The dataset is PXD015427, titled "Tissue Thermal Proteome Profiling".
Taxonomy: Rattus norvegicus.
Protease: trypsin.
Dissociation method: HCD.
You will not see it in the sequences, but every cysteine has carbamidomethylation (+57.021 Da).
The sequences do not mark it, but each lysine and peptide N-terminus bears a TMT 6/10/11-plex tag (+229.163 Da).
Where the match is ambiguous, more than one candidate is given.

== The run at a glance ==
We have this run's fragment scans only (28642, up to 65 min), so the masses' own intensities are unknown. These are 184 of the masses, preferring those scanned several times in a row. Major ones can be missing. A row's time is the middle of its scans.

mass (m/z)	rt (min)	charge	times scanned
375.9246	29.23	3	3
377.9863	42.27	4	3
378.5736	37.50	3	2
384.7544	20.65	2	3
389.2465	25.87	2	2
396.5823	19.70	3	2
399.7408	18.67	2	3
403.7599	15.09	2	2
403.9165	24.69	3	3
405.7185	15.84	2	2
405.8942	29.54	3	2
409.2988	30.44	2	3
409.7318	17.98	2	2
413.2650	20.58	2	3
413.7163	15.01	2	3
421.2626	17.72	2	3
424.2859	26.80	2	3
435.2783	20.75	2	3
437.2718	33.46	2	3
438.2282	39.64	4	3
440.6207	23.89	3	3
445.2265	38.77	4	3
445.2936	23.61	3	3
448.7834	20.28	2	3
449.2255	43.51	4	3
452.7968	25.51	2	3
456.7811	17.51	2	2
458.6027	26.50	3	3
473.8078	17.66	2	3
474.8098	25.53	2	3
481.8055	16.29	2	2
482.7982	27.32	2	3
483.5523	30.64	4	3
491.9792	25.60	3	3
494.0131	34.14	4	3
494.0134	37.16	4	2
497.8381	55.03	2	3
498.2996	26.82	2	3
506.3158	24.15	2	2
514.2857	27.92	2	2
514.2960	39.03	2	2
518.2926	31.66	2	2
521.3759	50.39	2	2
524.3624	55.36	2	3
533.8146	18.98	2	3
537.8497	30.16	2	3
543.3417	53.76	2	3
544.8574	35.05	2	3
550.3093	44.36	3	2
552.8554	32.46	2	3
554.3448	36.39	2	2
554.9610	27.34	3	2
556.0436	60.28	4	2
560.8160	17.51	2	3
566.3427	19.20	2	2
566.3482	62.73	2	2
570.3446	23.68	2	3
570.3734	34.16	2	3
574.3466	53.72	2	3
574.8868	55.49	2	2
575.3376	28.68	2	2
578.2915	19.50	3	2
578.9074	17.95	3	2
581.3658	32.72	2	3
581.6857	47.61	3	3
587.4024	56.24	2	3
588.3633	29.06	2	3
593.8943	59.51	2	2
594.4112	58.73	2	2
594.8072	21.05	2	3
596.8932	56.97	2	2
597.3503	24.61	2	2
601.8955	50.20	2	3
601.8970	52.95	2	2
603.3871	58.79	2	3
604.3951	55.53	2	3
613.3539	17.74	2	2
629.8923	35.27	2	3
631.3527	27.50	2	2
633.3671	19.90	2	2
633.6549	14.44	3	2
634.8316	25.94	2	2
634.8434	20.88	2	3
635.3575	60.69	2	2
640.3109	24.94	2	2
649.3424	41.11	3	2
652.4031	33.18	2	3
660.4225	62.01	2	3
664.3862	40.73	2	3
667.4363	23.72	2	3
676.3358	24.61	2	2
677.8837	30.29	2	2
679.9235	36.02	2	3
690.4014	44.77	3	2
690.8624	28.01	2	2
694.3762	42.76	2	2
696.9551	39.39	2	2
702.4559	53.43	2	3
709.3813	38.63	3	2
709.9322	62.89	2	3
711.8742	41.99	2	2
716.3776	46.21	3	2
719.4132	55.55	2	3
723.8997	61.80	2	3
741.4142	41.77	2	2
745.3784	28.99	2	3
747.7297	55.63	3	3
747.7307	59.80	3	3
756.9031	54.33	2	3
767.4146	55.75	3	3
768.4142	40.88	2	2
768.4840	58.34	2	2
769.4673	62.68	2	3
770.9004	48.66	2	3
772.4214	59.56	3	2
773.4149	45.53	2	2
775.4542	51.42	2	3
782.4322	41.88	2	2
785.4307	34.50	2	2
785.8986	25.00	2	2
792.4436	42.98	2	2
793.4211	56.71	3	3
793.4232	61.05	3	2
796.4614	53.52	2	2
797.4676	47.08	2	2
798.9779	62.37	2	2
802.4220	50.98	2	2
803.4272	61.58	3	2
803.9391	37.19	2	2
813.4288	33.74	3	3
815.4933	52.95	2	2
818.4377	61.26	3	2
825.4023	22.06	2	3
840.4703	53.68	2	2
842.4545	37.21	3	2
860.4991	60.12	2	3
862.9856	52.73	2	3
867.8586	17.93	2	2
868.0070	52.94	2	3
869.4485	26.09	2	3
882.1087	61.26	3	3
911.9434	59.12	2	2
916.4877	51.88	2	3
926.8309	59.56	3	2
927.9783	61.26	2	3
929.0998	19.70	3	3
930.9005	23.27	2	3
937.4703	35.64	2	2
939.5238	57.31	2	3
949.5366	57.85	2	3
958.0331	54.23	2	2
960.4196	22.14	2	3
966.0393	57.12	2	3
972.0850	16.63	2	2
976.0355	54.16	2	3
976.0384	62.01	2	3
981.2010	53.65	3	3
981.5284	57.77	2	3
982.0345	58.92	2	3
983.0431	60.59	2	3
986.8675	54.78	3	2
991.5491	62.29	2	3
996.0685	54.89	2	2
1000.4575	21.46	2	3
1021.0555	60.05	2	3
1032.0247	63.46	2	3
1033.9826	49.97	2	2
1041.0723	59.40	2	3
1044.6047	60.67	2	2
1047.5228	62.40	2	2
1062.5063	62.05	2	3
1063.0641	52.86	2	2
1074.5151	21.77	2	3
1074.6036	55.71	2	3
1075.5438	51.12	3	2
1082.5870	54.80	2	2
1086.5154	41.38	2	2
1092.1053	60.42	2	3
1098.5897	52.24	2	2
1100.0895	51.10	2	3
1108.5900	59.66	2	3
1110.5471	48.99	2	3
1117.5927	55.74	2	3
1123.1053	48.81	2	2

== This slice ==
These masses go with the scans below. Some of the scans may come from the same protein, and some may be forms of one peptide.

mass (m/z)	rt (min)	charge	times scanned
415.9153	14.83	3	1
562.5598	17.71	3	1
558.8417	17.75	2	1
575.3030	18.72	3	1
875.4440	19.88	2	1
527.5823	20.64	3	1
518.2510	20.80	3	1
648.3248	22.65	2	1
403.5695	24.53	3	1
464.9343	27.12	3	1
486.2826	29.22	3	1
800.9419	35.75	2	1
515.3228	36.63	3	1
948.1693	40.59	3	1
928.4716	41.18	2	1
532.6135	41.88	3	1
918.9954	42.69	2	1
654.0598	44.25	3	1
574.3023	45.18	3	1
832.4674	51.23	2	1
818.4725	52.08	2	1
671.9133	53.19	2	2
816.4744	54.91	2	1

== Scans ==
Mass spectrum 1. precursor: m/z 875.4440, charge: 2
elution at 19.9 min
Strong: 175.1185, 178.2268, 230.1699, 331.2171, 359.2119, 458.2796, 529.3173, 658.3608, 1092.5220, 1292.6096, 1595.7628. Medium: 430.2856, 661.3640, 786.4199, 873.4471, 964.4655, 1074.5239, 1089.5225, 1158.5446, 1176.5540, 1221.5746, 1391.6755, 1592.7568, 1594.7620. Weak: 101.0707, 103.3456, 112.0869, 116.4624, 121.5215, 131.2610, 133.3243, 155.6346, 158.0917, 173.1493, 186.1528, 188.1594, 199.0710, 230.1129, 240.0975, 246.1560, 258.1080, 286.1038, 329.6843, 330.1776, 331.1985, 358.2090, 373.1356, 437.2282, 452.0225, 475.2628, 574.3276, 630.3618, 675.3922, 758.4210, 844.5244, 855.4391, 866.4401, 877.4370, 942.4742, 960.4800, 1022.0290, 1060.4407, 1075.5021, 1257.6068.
Peak identities: imm. Q = 101.07; imm. R-NH3 = 112.09; y1-NH3 = 158.09; y1 = 175.12; internal QT = 230.11; whole tag = 230.17; internal EQ-H2O = 240.10; y2 = 246.16; internal EQ = 258.11; y3-NH3 = 330.18; a1 = 331.22; b1 = 359.21; a2 = 430.29; b2 = 458.28; y4 = 475.26; b3 = 529.32; y5 = 574.33; a4 = 630.36; b4 = 658.36; y6 = 661.36; a5 = 758.42; b5 = 786.42; b6-H2O = 855.44; parent-H2O^2+ = 866.44; b6 = 873.45; y8 = 877.44; b7-H2O = 942.47; b7 = 960.48; y9 = 964.47; y10-H2O = 1074.52; y10-NH3 = 1075.50; b8 = 1089.52; y10 = 1092.52; b9-H2O = 1158.54; b9 = 1176.55; y11 = 1221.57; b10-H2O = 1257.61; y12 = 1292.61; y13 = 1391.68
Best candidate: EVAEQSSESVQTAR
Match probability: 0.99
Could also be: none
Protein: Epsin 2 (Epn2, F1LQ45)

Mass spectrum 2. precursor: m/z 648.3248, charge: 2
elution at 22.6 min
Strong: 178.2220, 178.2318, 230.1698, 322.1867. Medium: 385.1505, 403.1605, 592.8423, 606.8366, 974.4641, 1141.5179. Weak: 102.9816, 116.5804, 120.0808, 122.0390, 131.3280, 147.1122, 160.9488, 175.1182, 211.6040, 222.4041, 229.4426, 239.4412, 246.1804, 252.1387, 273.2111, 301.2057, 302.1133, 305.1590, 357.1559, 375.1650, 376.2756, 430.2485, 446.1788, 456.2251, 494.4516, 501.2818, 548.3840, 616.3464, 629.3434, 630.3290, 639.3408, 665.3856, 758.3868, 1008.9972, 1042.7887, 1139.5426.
Peak identities: imm. F = 120.08; y1 = 175.12; whole tag = 230.17; a1 = 273.21; b1 = 301.21; y2-NH3 = 305.16; y2 = 322.19; b2 = 430.25; b3 = 501.28; b4 = 629.34; b5 = 758.39; b7 = 974.46
Best candidate: AEAQETDFR
Match probability: 0.95
Could also be: none
Protein: Small kinetochore-associated protein (Knstrn, Q6AXN6)

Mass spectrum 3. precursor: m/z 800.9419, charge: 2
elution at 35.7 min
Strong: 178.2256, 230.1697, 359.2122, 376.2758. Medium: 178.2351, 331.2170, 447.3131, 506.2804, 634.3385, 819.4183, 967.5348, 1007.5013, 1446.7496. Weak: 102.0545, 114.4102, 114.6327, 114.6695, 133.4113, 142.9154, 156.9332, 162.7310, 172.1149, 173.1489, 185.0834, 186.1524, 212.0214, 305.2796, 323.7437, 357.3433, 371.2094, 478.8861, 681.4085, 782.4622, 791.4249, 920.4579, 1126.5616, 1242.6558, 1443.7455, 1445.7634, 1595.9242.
Peak identities: imm. E = 102.05; whole tag = 230.17; a1 = 331.22; b1 = 359.21; y1 = 376.28; y2 = 447.31; b2 = 506.28; b3 = 634.34; y4 = 681.41; y5 = 782.46; a5 = 791.42; b5 = 819.42; b6 = 920.46; y7 = 967.53; b7 = 1007.50; y9 = 1242.66
Best candidate: EFQGQTSFAK
Match probability: 0.99
Could also be: none
Protein: Ficolin-1 (Fcn1, Q9WTS8)

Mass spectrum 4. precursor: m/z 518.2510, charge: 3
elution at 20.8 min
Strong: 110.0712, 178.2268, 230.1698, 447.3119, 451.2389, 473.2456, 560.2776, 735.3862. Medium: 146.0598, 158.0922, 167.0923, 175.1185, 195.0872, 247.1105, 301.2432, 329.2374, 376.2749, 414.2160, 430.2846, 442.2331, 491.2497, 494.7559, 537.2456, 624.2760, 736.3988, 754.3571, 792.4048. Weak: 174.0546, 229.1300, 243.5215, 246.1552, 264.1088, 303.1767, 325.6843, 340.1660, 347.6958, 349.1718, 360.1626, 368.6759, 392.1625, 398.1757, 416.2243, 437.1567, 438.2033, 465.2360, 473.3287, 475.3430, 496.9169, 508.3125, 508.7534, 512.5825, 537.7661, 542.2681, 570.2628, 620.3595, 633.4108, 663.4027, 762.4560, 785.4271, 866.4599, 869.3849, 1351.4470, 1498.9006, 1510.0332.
Peak identities: imm. H = 110.07; y1-NH3 = 158.09; y1 = 175.12; y2-NH3 = 229.13; whole tag = 230.17; y2 = 246.16; a1 = 301.24; b1 = 329.24; y4-CH4SO = 416.22; b2 = 430.28; b6^2+ = 465.24; y5-CH4SO = 473.25; parent-CH4SO^3+ = 496.92; b7^2+ = 508.75; y5 = 537.25; y6-CH4SO = 560.28; b3 = 620.36; y6 = 624.28; b4 = 735.39; y8-CH4SO = 754.36; b5 = 792.40; y9-CH4SO = 869.38
Best candidate: VTW(kyn)DGHSGSM(ox)AR
Match probability: 0.90
Could also be: none
Protein: Splicing factor 3A subunit 1 (Sf3a1, D3ZQM0)

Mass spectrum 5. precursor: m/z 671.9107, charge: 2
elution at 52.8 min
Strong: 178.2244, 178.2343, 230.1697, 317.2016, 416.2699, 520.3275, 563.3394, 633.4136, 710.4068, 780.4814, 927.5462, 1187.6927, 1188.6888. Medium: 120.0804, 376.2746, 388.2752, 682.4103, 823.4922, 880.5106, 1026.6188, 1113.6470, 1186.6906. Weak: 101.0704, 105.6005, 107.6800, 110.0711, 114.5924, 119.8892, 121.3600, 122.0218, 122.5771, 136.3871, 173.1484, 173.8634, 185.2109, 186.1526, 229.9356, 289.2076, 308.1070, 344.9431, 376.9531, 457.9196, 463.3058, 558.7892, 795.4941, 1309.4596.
Peak identities: imm. F = 120.08; whole tag = 230.17; a1 = 289.21; b1 = 317.20; y1 = 376.27; a2 = 388.28; b2 = 416.27; y2 = 463.31; y3 = 520.33; b3 = 563.34; y4 = 633.41; a4 = 682.41; b4 = 710.41; y5 = 780.48; a5 = 795.49; b5 = 823.49; b6 = 880.51; y6 = 927.55; y7 = 1026.62
Best candidate: SVFFIGSK
Match probability: 0.99
Could also be: none
Protein: Cytoplasmic dynein 2 light intermediate chain 1 (Dync2li1, Q6AY43)

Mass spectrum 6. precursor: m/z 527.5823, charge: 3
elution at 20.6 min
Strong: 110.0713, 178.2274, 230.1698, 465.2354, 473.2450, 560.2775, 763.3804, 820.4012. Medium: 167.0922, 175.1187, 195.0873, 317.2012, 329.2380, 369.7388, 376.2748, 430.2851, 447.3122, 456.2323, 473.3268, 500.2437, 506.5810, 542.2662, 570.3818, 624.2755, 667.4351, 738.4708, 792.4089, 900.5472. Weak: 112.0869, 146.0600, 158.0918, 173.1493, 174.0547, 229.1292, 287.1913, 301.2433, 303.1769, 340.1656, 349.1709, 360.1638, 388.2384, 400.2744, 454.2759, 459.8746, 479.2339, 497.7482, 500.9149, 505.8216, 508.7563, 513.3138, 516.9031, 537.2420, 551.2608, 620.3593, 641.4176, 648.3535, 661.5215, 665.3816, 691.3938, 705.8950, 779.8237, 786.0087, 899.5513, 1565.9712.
Against scan 4, this peptide measures about 27.99 Da heavier. Shared peaks include scan 4's b1, b2, y1, y5 and y6. Shifted by that mass, divided by the ion's charge: scan 4's b3 to 648.35, b4 to 763.38, b5 to 820.40, b6^2+ to 479.23.
Peak identities: imm. H = 110.07; imm. R-NH3 = 112.09; y1-NH3 = 158.09; y1 = 175.12; y2-NH3 = 229.13; whole tag = 230.17; a1 = 301.24; b1 = 329.24; b2 = 430.29; y5-CH4SO = 473.25; b6^2+ = 479.23; y5 = 537.24; b8^2+ = 551.26; y6-CH4SO = 560.28; a3 = 620.36; y6 = 624.28; b3 = 648.35; b4 = 763.38; a5 = 792.41; b5 = 820.40
Best candidate: VTW(diox)DGHSGSM(ox)AR
Match probability: 0.90
Could also be: none
Protein: Splicing factor 3A subunit 1 (Sf3a1, D3ZQM0)

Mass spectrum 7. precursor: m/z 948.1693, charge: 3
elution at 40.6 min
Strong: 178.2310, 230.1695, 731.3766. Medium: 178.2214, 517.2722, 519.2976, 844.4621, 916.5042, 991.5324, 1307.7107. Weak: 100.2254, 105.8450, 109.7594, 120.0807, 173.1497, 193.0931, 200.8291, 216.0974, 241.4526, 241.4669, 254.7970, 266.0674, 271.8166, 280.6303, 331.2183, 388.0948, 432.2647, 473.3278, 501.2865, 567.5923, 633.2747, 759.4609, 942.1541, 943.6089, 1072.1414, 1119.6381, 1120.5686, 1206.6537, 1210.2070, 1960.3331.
Peak identities: imm. F = 120.08; whole tag = 230.17; b1 = 331.22; b2 = 432.26; b3-H2O = 501.29; y5 = 517.27; b3 = 519.30; b5 = 731.38; b6 = 844.46; parent-H2O^3+ = 942.15; b7 = 991.53; y9 = 1119.64; b8 = 1120.57; y10 = 1206.65; y11 = 1307.71
Best candidate: TTSPDLFESQSLTSASSKPSSAR
Match probability: 0.99
Could also be: none
Protein: Epsin 2 (Epn2, F1LQ45)

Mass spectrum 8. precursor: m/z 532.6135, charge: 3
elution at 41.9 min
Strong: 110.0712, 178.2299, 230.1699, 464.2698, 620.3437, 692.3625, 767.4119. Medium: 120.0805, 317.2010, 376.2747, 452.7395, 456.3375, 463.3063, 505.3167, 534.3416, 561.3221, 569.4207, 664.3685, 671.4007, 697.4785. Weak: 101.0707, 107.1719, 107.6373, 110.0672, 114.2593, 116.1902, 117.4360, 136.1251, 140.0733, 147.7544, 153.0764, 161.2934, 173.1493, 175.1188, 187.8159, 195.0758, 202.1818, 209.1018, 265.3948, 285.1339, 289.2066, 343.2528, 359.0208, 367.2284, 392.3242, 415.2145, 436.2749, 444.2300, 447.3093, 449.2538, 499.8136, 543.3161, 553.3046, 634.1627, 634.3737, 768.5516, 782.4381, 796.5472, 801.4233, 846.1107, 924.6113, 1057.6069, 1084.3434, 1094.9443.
Peak identities: imm. H = 110.07; imm. F = 120.08; whole tag = 230.17; internal HF = 285.13; a1 = 289.21; b1 = 317.20; y1 = 376.27; b5^2+ = 415.21; a2 = 436.27; y5-NH3^2+ = 444.23; y5^2+ = 452.74; b2 = 464.27; y2 = 505.32; b3-H2O = 543.32; b3 = 561.32; y3 = 620.34; a4 = 664.37; b4 = 692.36; y4 = 767.41
Best candidate: SFPMHFDEK
Match probability: 0.99
Could also be: none
Protein: Endoplasmic reticulum oxidoreductase 1 beta (Ero1b, A0A8I6A3H1)

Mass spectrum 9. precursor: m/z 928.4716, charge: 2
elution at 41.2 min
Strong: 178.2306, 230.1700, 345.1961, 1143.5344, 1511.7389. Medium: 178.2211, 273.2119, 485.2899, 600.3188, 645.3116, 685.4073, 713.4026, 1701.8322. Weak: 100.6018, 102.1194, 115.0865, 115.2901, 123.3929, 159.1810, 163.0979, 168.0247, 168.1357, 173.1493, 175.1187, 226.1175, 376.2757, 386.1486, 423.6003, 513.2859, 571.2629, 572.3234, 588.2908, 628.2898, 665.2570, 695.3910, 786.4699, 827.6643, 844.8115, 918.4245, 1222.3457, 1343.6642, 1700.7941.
Peak identities: y1 = 175.12; internal PQ = 226.12; whole tag = 230.17; b1 = 345.20; internal PQC = 386.15; a3 = 485.29; b3 = 513.29; y5-NH3 = 571.26; a4 = 572.32; y5 = 588.29; b4 = 600.32; y6-NH3 = 628.29; y6 = 645.31; a5 = 685.41; b5-H2O = 695.39; b5 = 713.40; y8 = 918.42; y10 = 1143.53; y12 = 1343.66; y14 = 1511.74
Best candidate: DPASLPQCLGPGCVR
Match probability: 0.99
Could also be: none
Protein: CXXC-type zinc finger protein 1 (Cxxc1, F7EKZ5)

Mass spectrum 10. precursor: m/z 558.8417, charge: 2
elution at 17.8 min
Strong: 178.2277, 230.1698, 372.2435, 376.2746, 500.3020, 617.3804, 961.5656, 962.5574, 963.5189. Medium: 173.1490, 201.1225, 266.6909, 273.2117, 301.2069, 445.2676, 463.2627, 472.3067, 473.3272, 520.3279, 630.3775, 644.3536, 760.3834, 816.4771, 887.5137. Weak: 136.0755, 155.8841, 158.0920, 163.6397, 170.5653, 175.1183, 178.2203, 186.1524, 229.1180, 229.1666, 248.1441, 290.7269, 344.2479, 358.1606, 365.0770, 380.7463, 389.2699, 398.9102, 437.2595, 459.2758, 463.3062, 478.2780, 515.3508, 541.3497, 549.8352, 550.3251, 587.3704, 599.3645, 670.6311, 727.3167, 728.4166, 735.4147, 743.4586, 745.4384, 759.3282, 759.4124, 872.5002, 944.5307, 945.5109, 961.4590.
Peak identities: whole tag = 230.17; a1 = 273.21; b1 = 301.21; a2 = 344.25; b2 = 372.24; y1 = 376.27; y2 = 463.31; a3 = 472.31; b3 = 500.30; y3 = 520.33; parent-H2O^2+ = 549.84; parent-NH3^2+ = 550.33; y4-H2O = 599.36; y4 = 617.38; y5-NH3 = 728.42; y5 = 745.44; y6 = 816.48
Best candidate: AAQPGSK
Match probability: 0.99
Could also be: none
Protein: CXXC-type zinc finger protein 1 (Cxxc1, F7EKZ5)

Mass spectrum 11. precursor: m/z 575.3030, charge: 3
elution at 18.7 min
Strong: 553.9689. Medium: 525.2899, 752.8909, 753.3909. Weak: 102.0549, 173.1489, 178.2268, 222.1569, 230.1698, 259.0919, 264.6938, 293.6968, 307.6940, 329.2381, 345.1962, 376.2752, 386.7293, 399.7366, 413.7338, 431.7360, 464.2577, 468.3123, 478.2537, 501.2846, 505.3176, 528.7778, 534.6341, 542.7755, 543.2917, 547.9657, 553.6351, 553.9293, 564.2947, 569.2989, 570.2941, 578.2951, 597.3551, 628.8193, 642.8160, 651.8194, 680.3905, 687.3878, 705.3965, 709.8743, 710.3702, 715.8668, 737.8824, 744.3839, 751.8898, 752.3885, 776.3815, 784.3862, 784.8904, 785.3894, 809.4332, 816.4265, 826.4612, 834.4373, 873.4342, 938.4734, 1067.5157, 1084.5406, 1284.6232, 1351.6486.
Peak identities: imm. E = 102.05; whole tag = 230.17; b3^2+ = 307.69; b1 = 329.24; y1 = 376.28; b2-NH3 = 468.31; y2 = 505.32; parent-CH4SO^3+ = 553.97; parent-H2O^3+ = 569.30; b3-NH3 = 597.36; y4-H2O = 687.39; y4 = 705.40; b4-NH3 = 744.38; y5-H2O = 816.43; b5-CH4SO = 826.46; y5 = 834.44; b5-NH3 = 873.43; b7-CH4SO = 1084.54; b9-CH4SO = 1284.62
Best candidate: VREM(ox)EEEAEK
Match probability: 0.90
Could also be: none
Protein: Polyadenylate-binding protein 2 (Pabpn1, A0A8I6A5F1)

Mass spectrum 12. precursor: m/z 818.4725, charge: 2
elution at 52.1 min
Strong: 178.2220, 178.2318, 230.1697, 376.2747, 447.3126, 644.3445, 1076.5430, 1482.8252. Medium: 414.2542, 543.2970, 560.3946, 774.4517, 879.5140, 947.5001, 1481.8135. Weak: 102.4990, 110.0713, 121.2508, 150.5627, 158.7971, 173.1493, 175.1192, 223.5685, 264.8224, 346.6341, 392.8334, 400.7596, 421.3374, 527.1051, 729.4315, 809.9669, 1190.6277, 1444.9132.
Peak identities: whole tag = 230.17; y1 = 376.27; b2 = 414.25; y2 = 447.31; b3 = 543.30; y3 = 560.39; b4 = 644.34; y5 = 879.51; b6 = 947.50; b7 = 1076.54
Best candidate: PSETLW(kyn)EIAK
Match probability: 0.90
Could also be: none
Protein: Cytoplasmic dynein 2 light intermediate chain 1 (Dync2li1, Q6AY43)

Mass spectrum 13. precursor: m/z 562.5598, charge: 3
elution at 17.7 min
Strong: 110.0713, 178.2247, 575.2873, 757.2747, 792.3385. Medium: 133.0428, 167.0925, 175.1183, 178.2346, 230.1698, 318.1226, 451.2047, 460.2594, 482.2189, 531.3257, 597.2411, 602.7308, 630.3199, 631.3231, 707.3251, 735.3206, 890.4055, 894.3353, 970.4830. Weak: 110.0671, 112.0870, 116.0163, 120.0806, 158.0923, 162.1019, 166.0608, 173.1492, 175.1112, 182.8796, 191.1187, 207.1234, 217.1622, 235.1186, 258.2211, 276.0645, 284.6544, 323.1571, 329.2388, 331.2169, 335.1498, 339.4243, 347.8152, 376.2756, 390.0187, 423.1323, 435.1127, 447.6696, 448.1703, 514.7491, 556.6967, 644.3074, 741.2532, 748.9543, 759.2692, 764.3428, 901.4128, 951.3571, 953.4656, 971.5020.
Peak identities: imm. H = 110.07; imm. R-NH3 = 112.09; imm. F = 120.08; imm. C(cam) = 133.04; y1-NH3 = 158.09; y1 = 175.12; whole tag = 230.17; internal DC = 276.06; y2-NH3 = 318.12; b1 = 331.22; y2 = 335.15; internal CDF = 423.13; y6^2+ = 447.67; b2 = 460.26; y3 = 482.22; b3 = 575.29; y4 = 597.24; b8^2+ = 602.73; a4 = 707.33; b4 = 735.32; y5 = 757.27; a5 = 764.34; b5 = 792.34; y6 = 894.34; y7 = 951.36
Best candidate: TEDCGHCDFCR
Match probability: 0.99
Could also be: none
Protein: CXXC-type zinc finger protein 1 (Cxxc1, F7EKZ5)

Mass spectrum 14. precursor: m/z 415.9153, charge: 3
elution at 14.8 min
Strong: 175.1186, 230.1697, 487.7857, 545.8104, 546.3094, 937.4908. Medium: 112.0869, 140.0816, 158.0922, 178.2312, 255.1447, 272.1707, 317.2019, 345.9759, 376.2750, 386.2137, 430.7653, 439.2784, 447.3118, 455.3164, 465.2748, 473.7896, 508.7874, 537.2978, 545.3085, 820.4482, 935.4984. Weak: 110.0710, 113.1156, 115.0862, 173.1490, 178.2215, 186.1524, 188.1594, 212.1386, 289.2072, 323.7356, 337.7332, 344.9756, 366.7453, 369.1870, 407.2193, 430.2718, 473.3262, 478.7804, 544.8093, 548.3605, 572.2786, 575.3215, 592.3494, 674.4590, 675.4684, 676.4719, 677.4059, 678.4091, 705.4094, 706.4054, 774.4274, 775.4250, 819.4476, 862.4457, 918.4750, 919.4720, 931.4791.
Peak identities: imm. R-NH3 = 112.09; y1-NH3 = 158.09; y1 = 175.12; whole tag = 230.17; y2-NH3 = 255.14; y2 = 272.17; a1 = 289.21; b1 = 317.20; b2^2+ = 337.73; y3-NH3 = 369.19; y3 = 386.21; b4^2+ = 430.77; y6^2+ = 465.27; b5-H2O^2+ = 478.78; b5^2+ = 487.79; y5 = 572.28; b2 = 674.46
Best candidate: SKGENPR
Match probability: 0.95
Could also be: none
Protein: Zinc finger protein 474 (Zfp474, A0A0G2JYF2)

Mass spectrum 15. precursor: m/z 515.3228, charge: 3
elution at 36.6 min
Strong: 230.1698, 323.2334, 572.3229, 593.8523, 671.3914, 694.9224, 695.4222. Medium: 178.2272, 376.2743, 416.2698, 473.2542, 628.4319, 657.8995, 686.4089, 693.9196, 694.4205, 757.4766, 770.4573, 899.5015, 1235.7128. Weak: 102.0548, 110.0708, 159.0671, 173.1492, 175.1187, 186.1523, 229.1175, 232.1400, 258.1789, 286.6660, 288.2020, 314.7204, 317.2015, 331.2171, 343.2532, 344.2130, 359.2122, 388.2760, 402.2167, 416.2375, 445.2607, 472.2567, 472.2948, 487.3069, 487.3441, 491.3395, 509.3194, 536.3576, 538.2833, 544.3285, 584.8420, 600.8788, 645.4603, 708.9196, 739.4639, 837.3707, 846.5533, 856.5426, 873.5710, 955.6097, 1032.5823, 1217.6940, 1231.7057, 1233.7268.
Peak identities: imm. E = 102.05; whole tag = 230.17; y2-NH3^2+ = 258.18; y3-NH3^2+ = 314.72; y3^2+ = 323.23; b1 = 344.21; y1 = 376.27; a2 = 445.26; b2 = 473.25; parent-H2O^3+ = 509.32; y7^2+ = 536.36; a3 = 544.33; b3 = 572.32; b8^2+ = 584.84; y8^2+ = 600.88; y3-NH3 = 628.43; y3 = 645.46; b4 = 671.39; y4-NH3 = 757.48; b5 = 770.46; y5-NH3 = 856.54; y5 = 873.57; b6 = 899.50; y6-NH3 = 955.61
Best candidate: NEVVVELRK
Match probability: 0.99
Could also be: none
Protein: Karyopherin subunit alpha 4 (Kpna4, F7FQB8)

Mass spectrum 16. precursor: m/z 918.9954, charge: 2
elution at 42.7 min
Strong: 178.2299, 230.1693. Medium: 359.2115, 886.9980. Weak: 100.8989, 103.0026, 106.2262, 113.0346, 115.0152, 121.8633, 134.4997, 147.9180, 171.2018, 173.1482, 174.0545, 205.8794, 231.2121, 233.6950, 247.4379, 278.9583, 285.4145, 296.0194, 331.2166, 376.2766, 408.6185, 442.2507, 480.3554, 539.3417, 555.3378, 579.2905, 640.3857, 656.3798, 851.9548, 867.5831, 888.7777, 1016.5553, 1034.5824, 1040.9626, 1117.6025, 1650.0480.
Peak identities: whole tag = 230.17; a1 = 331.22; b1 = 359.21; y1 = 376.28; b2-CH4SO = 442.25; y2 = 539.34; y3 = 640.39; b4-CH4SO = 656.38; parent-CH4SO^2+ = 887.00; y7 = 1016.56; y8 = 1117.60
Best candidate: EM(ox)LTTFGTATYK
Match probability: 0.99
Could also be: none
Protein: E3 ubiquitin-protein ligase (Ubr2, D5MTH0)

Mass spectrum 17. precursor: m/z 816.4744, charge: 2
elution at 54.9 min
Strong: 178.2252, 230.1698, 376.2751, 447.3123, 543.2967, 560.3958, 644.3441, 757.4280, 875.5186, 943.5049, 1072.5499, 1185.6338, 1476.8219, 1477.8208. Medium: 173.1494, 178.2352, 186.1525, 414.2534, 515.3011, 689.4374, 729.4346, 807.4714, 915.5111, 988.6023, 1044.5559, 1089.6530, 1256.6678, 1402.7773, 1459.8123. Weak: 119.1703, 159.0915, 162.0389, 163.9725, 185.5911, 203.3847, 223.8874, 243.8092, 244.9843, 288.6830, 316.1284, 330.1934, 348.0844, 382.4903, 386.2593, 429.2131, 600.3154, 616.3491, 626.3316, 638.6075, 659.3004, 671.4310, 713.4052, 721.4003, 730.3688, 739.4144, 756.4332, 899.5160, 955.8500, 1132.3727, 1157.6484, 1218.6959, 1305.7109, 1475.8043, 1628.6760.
Compared with scan 12, the neutral mass is about 4.00 Da lighter. Shared peaks include scan 12's b2, b3, b4, y1, y2 and y3. Moved by the same mass: that scan's b6 to 943.50, b7 to 1072.55, y5 to 875.52.
Peak identities: imm. W = 159.09; whole tag = 230.17; internal WE = 316.13; y1 = 376.28; a2 = 386.26; b2 = 414.25; internal LWE = 429.21; y2 = 447.31; a3 = 515.30; b3 = 543.30; y3 = 560.40; a4 = 616.35; b4-H2O = 626.33; b4 = 644.34; y4-H2O = 671.43; y4 = 689.44; a5 = 729.43; b5-H2O = 739.41; b5 = 757.43; parent-H2O^2+ = 807.47; y5 = 875.52; a6 = 915.51; b6 = 943.50; y6 = 988.60; a7 = 1044.56; b7 = 1072.55; y7 = 1089.65; b8 = 1185.63; y8 = 1218.70; b9 = 1256.67; y9 = 1305.71
Best candidate: PSETLWEIAK
Match probability: 0.99
Could also be: none
Protein: Cytoplasmic dynein 2 light intermediate chain 1 (Dync2li1, Q6AY43)

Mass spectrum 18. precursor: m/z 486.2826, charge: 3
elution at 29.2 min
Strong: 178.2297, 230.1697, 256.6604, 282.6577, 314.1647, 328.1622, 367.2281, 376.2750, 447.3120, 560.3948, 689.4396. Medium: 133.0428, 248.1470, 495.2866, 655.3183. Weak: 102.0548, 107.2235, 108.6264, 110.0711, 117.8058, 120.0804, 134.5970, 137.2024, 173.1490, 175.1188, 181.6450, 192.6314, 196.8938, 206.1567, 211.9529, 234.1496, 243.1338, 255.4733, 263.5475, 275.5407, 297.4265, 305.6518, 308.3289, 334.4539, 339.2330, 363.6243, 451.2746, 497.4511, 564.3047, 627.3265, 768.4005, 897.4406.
Peak identities: imm. E = 102.05; imm. H = 110.07; imm. C(cam) = 133.04; whole tag = 230.17; internal LE = 243.13; b2^2+ = 248.15; b3^2+ = 328.16; a1 = 339.23; b1 = 367.23; y1 = 376.28; y2 = 447.31; b2 = 495.29; y3 = 560.39; a3 = 627.33; b3 = 655.32; y4 = 689.44; b4 = 768.40; b5 = 897.44
Best candidate: HQCLELAK
Match probability: 0.99
Could also be: none
Protein: Nuclear pore complex protein Nup107 (Nup107, P52590)

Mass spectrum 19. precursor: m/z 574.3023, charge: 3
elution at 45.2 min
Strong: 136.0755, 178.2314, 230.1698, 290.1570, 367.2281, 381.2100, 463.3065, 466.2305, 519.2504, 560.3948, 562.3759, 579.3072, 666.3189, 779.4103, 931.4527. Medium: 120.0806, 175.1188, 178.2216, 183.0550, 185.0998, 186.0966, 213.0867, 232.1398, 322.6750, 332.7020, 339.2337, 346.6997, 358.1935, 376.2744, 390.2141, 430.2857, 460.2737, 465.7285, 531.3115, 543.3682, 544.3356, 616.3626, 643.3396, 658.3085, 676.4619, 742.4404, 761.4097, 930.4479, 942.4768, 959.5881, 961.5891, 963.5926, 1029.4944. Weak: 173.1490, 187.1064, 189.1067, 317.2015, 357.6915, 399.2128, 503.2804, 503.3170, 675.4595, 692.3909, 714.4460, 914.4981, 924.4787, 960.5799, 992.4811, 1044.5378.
Peak identities: imm. F = 120.08; imm. Y = 136.08; y1 = 175.12; internal PD = 213.09; whole tag = 230.17; y2 = 232.14; b3^2+ = 290.16; a1 = 339.23; b4^2+ = 346.70; b1 = 367.23; b5-H2O^2+ = 381.21; b5^2+ = 390.21; y5 = 519.25; b3 = 579.31; y6 = 666.32; b4 = 692.39; b5-H2O = 761.41; b6-H2O = 924.48; b6 = 942.48; y9 = 1029.49
Best candidate: HPDISYIFGTEGR
Match probability: 0.99
Could also be: none
Protein: Nuclear pore complex protein Nup107 (Nup107, P52590)
Probable second peptide in the scan: HFEATDILVSK [z=3] - y1 = 376.27; y2 = 463.31; y3 = 562.38; b3 = 643.34; y4 = 675.46; b6 = 930.45

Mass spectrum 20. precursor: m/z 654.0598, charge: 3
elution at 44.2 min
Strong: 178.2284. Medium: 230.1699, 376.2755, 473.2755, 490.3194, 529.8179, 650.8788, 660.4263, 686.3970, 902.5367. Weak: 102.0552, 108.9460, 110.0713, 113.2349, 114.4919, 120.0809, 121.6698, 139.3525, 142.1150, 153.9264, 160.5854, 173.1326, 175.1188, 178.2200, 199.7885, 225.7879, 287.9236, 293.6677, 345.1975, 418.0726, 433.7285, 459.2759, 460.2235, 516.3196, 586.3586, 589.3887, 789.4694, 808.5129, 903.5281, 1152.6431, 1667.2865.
Peak identities: imm. E = 102.06; whole tag = 230.17; b1 = 345.20; y1 = 376.28; b4^2+ = 473.28; y2 = 490.32; b5^2+ = 529.82; b6^2+ = 586.36; y3 = 589.39; b7^2+ = 650.88; y4 = 660.43; b8^2+ = 686.40; y5 = 789.47
Best candidate: DKNELLEAVNK
Match probability: 0.99
Could also be: none
Protein: Small kinetochore-associated protein (Knstrn, Q6AXN6)

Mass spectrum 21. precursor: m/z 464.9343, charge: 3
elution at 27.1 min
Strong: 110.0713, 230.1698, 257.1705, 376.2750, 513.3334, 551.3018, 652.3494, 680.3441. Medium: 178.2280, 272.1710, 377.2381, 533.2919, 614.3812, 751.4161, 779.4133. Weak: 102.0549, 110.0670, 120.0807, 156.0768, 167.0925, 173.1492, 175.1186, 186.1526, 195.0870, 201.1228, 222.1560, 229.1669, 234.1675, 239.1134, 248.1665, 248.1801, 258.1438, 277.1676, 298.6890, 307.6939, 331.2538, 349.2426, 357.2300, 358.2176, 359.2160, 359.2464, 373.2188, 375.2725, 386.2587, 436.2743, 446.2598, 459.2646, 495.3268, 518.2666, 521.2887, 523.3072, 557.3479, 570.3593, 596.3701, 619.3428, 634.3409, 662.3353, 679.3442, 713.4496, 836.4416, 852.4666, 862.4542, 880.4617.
Peak identities: imm. E = 102.05; imm. H = 110.07; imm. F = 120.08; internal VT = 201.12; whole tag = 230.17; internal TH = 239.11; y2^2+ = 257.17; y3-H2O^2+ = 298.69; y3^2+ = 307.69; a1 = 349.24; y4^2+ = 357.23; y1-NH3 = 359.25; y1 = 376.28; b1 = 377.24; a2 = 436.27; b2-H2O = 446.26; y2-H2O = 495.33; y2 = 513.33; a3 = 523.31; b3-H2O = 533.29; b3 = 551.30; y3-H2O = 596.37; y3 = 614.38; a4 = 652.35; b4-H2O = 662.34; b4 = 680.34; y4 = 713.45; a5 = 751.42; b5 = 779.41; a6 = 852.47; b6-H2O = 862.45; b6 = 880.46
Best candidate: FSSEVTHK
Match probability: 0.99
Could also be: none
Protein: E3 ubiquitin-protein ligase (Ubr2, D5MTH0)

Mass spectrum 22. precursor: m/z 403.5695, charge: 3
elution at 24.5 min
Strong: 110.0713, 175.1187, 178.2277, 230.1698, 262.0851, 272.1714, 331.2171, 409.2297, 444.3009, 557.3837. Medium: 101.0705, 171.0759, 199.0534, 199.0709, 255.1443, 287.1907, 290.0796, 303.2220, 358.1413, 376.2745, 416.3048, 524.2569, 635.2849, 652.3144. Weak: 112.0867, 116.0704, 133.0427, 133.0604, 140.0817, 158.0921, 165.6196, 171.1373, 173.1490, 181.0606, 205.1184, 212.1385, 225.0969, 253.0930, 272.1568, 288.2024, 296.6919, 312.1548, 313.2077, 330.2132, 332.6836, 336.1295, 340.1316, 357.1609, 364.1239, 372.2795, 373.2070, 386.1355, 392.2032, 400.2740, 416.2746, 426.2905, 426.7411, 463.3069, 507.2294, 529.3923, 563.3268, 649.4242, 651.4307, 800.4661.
Peak identities: imm. Q = 101.07; imm. H = 110.07; imm. R-NH3 = 112.09; y1-NH3 = 158.09; y1 = 175.12; y3^2+ = 205.12; internal N(deam)H-CO = 225.10; whole tag = 230.17; internal N(deam)H = 253.09; y2-NH3 = 255.14; y2 = 272.17; a1 = 303.22; b1 = 331.22; y3-NH3 = 392.20; y3 = 409.23; a2 = 416.30; b2-H2O = 426.29; b2 = 444.30; y4-NH3 = 507.23; y4 = 524.26; a3 = 529.39; b3 = 557.38; y5-NH3 = 635.28; y5 = 652.31; b5 = 800.47
Best candidate: TLLQN(deam)HPR
Match probability: 0.99
Could also be: none
Protein: Carnitine O-acetyltransferase (Crat, Q704S8)

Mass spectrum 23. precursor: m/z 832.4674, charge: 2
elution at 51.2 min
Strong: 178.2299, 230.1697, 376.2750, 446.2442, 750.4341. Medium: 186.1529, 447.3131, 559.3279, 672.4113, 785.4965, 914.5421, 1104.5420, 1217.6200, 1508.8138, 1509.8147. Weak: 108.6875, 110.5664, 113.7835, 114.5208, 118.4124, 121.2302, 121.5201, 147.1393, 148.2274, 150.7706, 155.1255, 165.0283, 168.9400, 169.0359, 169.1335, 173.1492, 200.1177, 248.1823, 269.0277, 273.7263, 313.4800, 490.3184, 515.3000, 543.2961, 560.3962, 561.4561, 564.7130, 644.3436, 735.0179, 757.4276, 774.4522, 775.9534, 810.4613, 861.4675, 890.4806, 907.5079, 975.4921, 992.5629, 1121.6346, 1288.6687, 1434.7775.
Against scan 17, the neutral mass is about 31.99 Da heavier. Recurring here: that scan's b3, b4, b5, y1, y2 and y3. Moved by the same mass: scan 17's b6 to 975.49, b7 to 1104.54, b8 to 1217.62, b9 to 1288.67, y5 to 907.51.
Peak identities: whole tag = 230.17; y1 = 376.28; y2 = 447.31; a3 = 515.30; b3 = 543.30; y3 = 560.40; b4 = 644.34; y4-NH3 = 672.41; b5 = 757.43; y5-NH3 = 890.48; y5 = 907.51; b6 = 975.49; b7 = 1104.54; y7 = 1121.63; b8 = 1217.62; b9 = 1288.67
Best candidate: PSETLW(diox)EIAK
Match probability: 0.90
Could also be: none
Protein: Cytoplasmic dynein 2 light intermediate chain 1 (Dync2li1, Q6AY43)

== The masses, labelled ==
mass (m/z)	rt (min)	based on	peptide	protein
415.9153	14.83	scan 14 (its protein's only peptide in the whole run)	SKGENPR	Zfp474 (rests on one peptide)
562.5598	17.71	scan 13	TEDCGHCDFCR	Cxxc1
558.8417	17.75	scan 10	AAQPGSK	Cxxc1
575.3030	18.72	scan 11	VREM(ox)EEEAEK	Pabpn1
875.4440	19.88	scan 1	EVAEQSSESVQTAR	Epn2
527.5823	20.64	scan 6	VTW(diox)DGHSGSM(ox)AR	Sf3a1
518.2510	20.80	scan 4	VTW(kyn)DGHSGSM(ox)AR	Sf3a1
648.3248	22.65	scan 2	AEAQETDFR	Knstrn
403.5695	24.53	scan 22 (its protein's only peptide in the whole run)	TLLQN(deam)HPR	Crat (rests on one peptide)
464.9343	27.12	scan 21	FSSEVTHK	Ubr2
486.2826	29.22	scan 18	HQCLELAK	Nup107
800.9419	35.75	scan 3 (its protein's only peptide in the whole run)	EFQGQTSFAK	Fcn1 (rests on one peptide)
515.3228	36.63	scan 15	NEVVVELRK	Kpna4
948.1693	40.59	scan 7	TTSPDLFESQSLTSASSKPSSAR	Epn2
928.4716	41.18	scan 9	DPASLPQCLGPGCVR	Cxxc1
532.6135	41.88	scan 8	SFPMHFDEK	Ero1b
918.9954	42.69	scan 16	EM(ox)LTTFGTATYK	Ubr2
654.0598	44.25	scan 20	DKNELLEAVNK	Knstrn
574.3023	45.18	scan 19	HPDISYIFGTEGR	Nup107
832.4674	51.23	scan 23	PSETLW(diox)EIAK	Dync2li1
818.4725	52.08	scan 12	PSETLW(kyn)EIAK	Dync2li1
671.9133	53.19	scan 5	SVFFIGSK	Dync2li1
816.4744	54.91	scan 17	PSETLWEIAK	Dync2li1

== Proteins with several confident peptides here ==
- Scans 1 and 7: 2 peptides of Epsin 2 (Epn2, F1LQ45). These scans cover residues 289-302 and 498-520 of its 652 residues.
- Scans 2 and 20: 2 peptides of Small kinetochore-associated protein (Knstrn, Q6AXN6). These scans cover residues 6-14 and 174-184 of its 312 residues.
- Scans 5, 12, 17 and 23: 2 peptides of Cytoplasmic dynein 2 light intermediate chain 1 (Dync2li1, Q6AY43). These scans cover residues 2-11 and 33-40 of its 351 residues.
- Scans 9, 10 and 13: 3 peptides of CXXC-type zinc finger protein 1 (Cxxc1, F7EKZ5). These scans cover residues 183-193 and 376-397 of its 664 residues.
- Scans 16 and 21: 2 peptides of E3 ubiquitin-protein ligase (Ubr2, D5MTH0). These scans cover residues 733-740 and 1303-1314 of its 1755 residues.
- Scans 18 and 19: 2 peptides of Nuclear pore complex protein Nup107 (Nup107, P52590). These scans cover residues 73-85 and 620-627 of its 926 residues.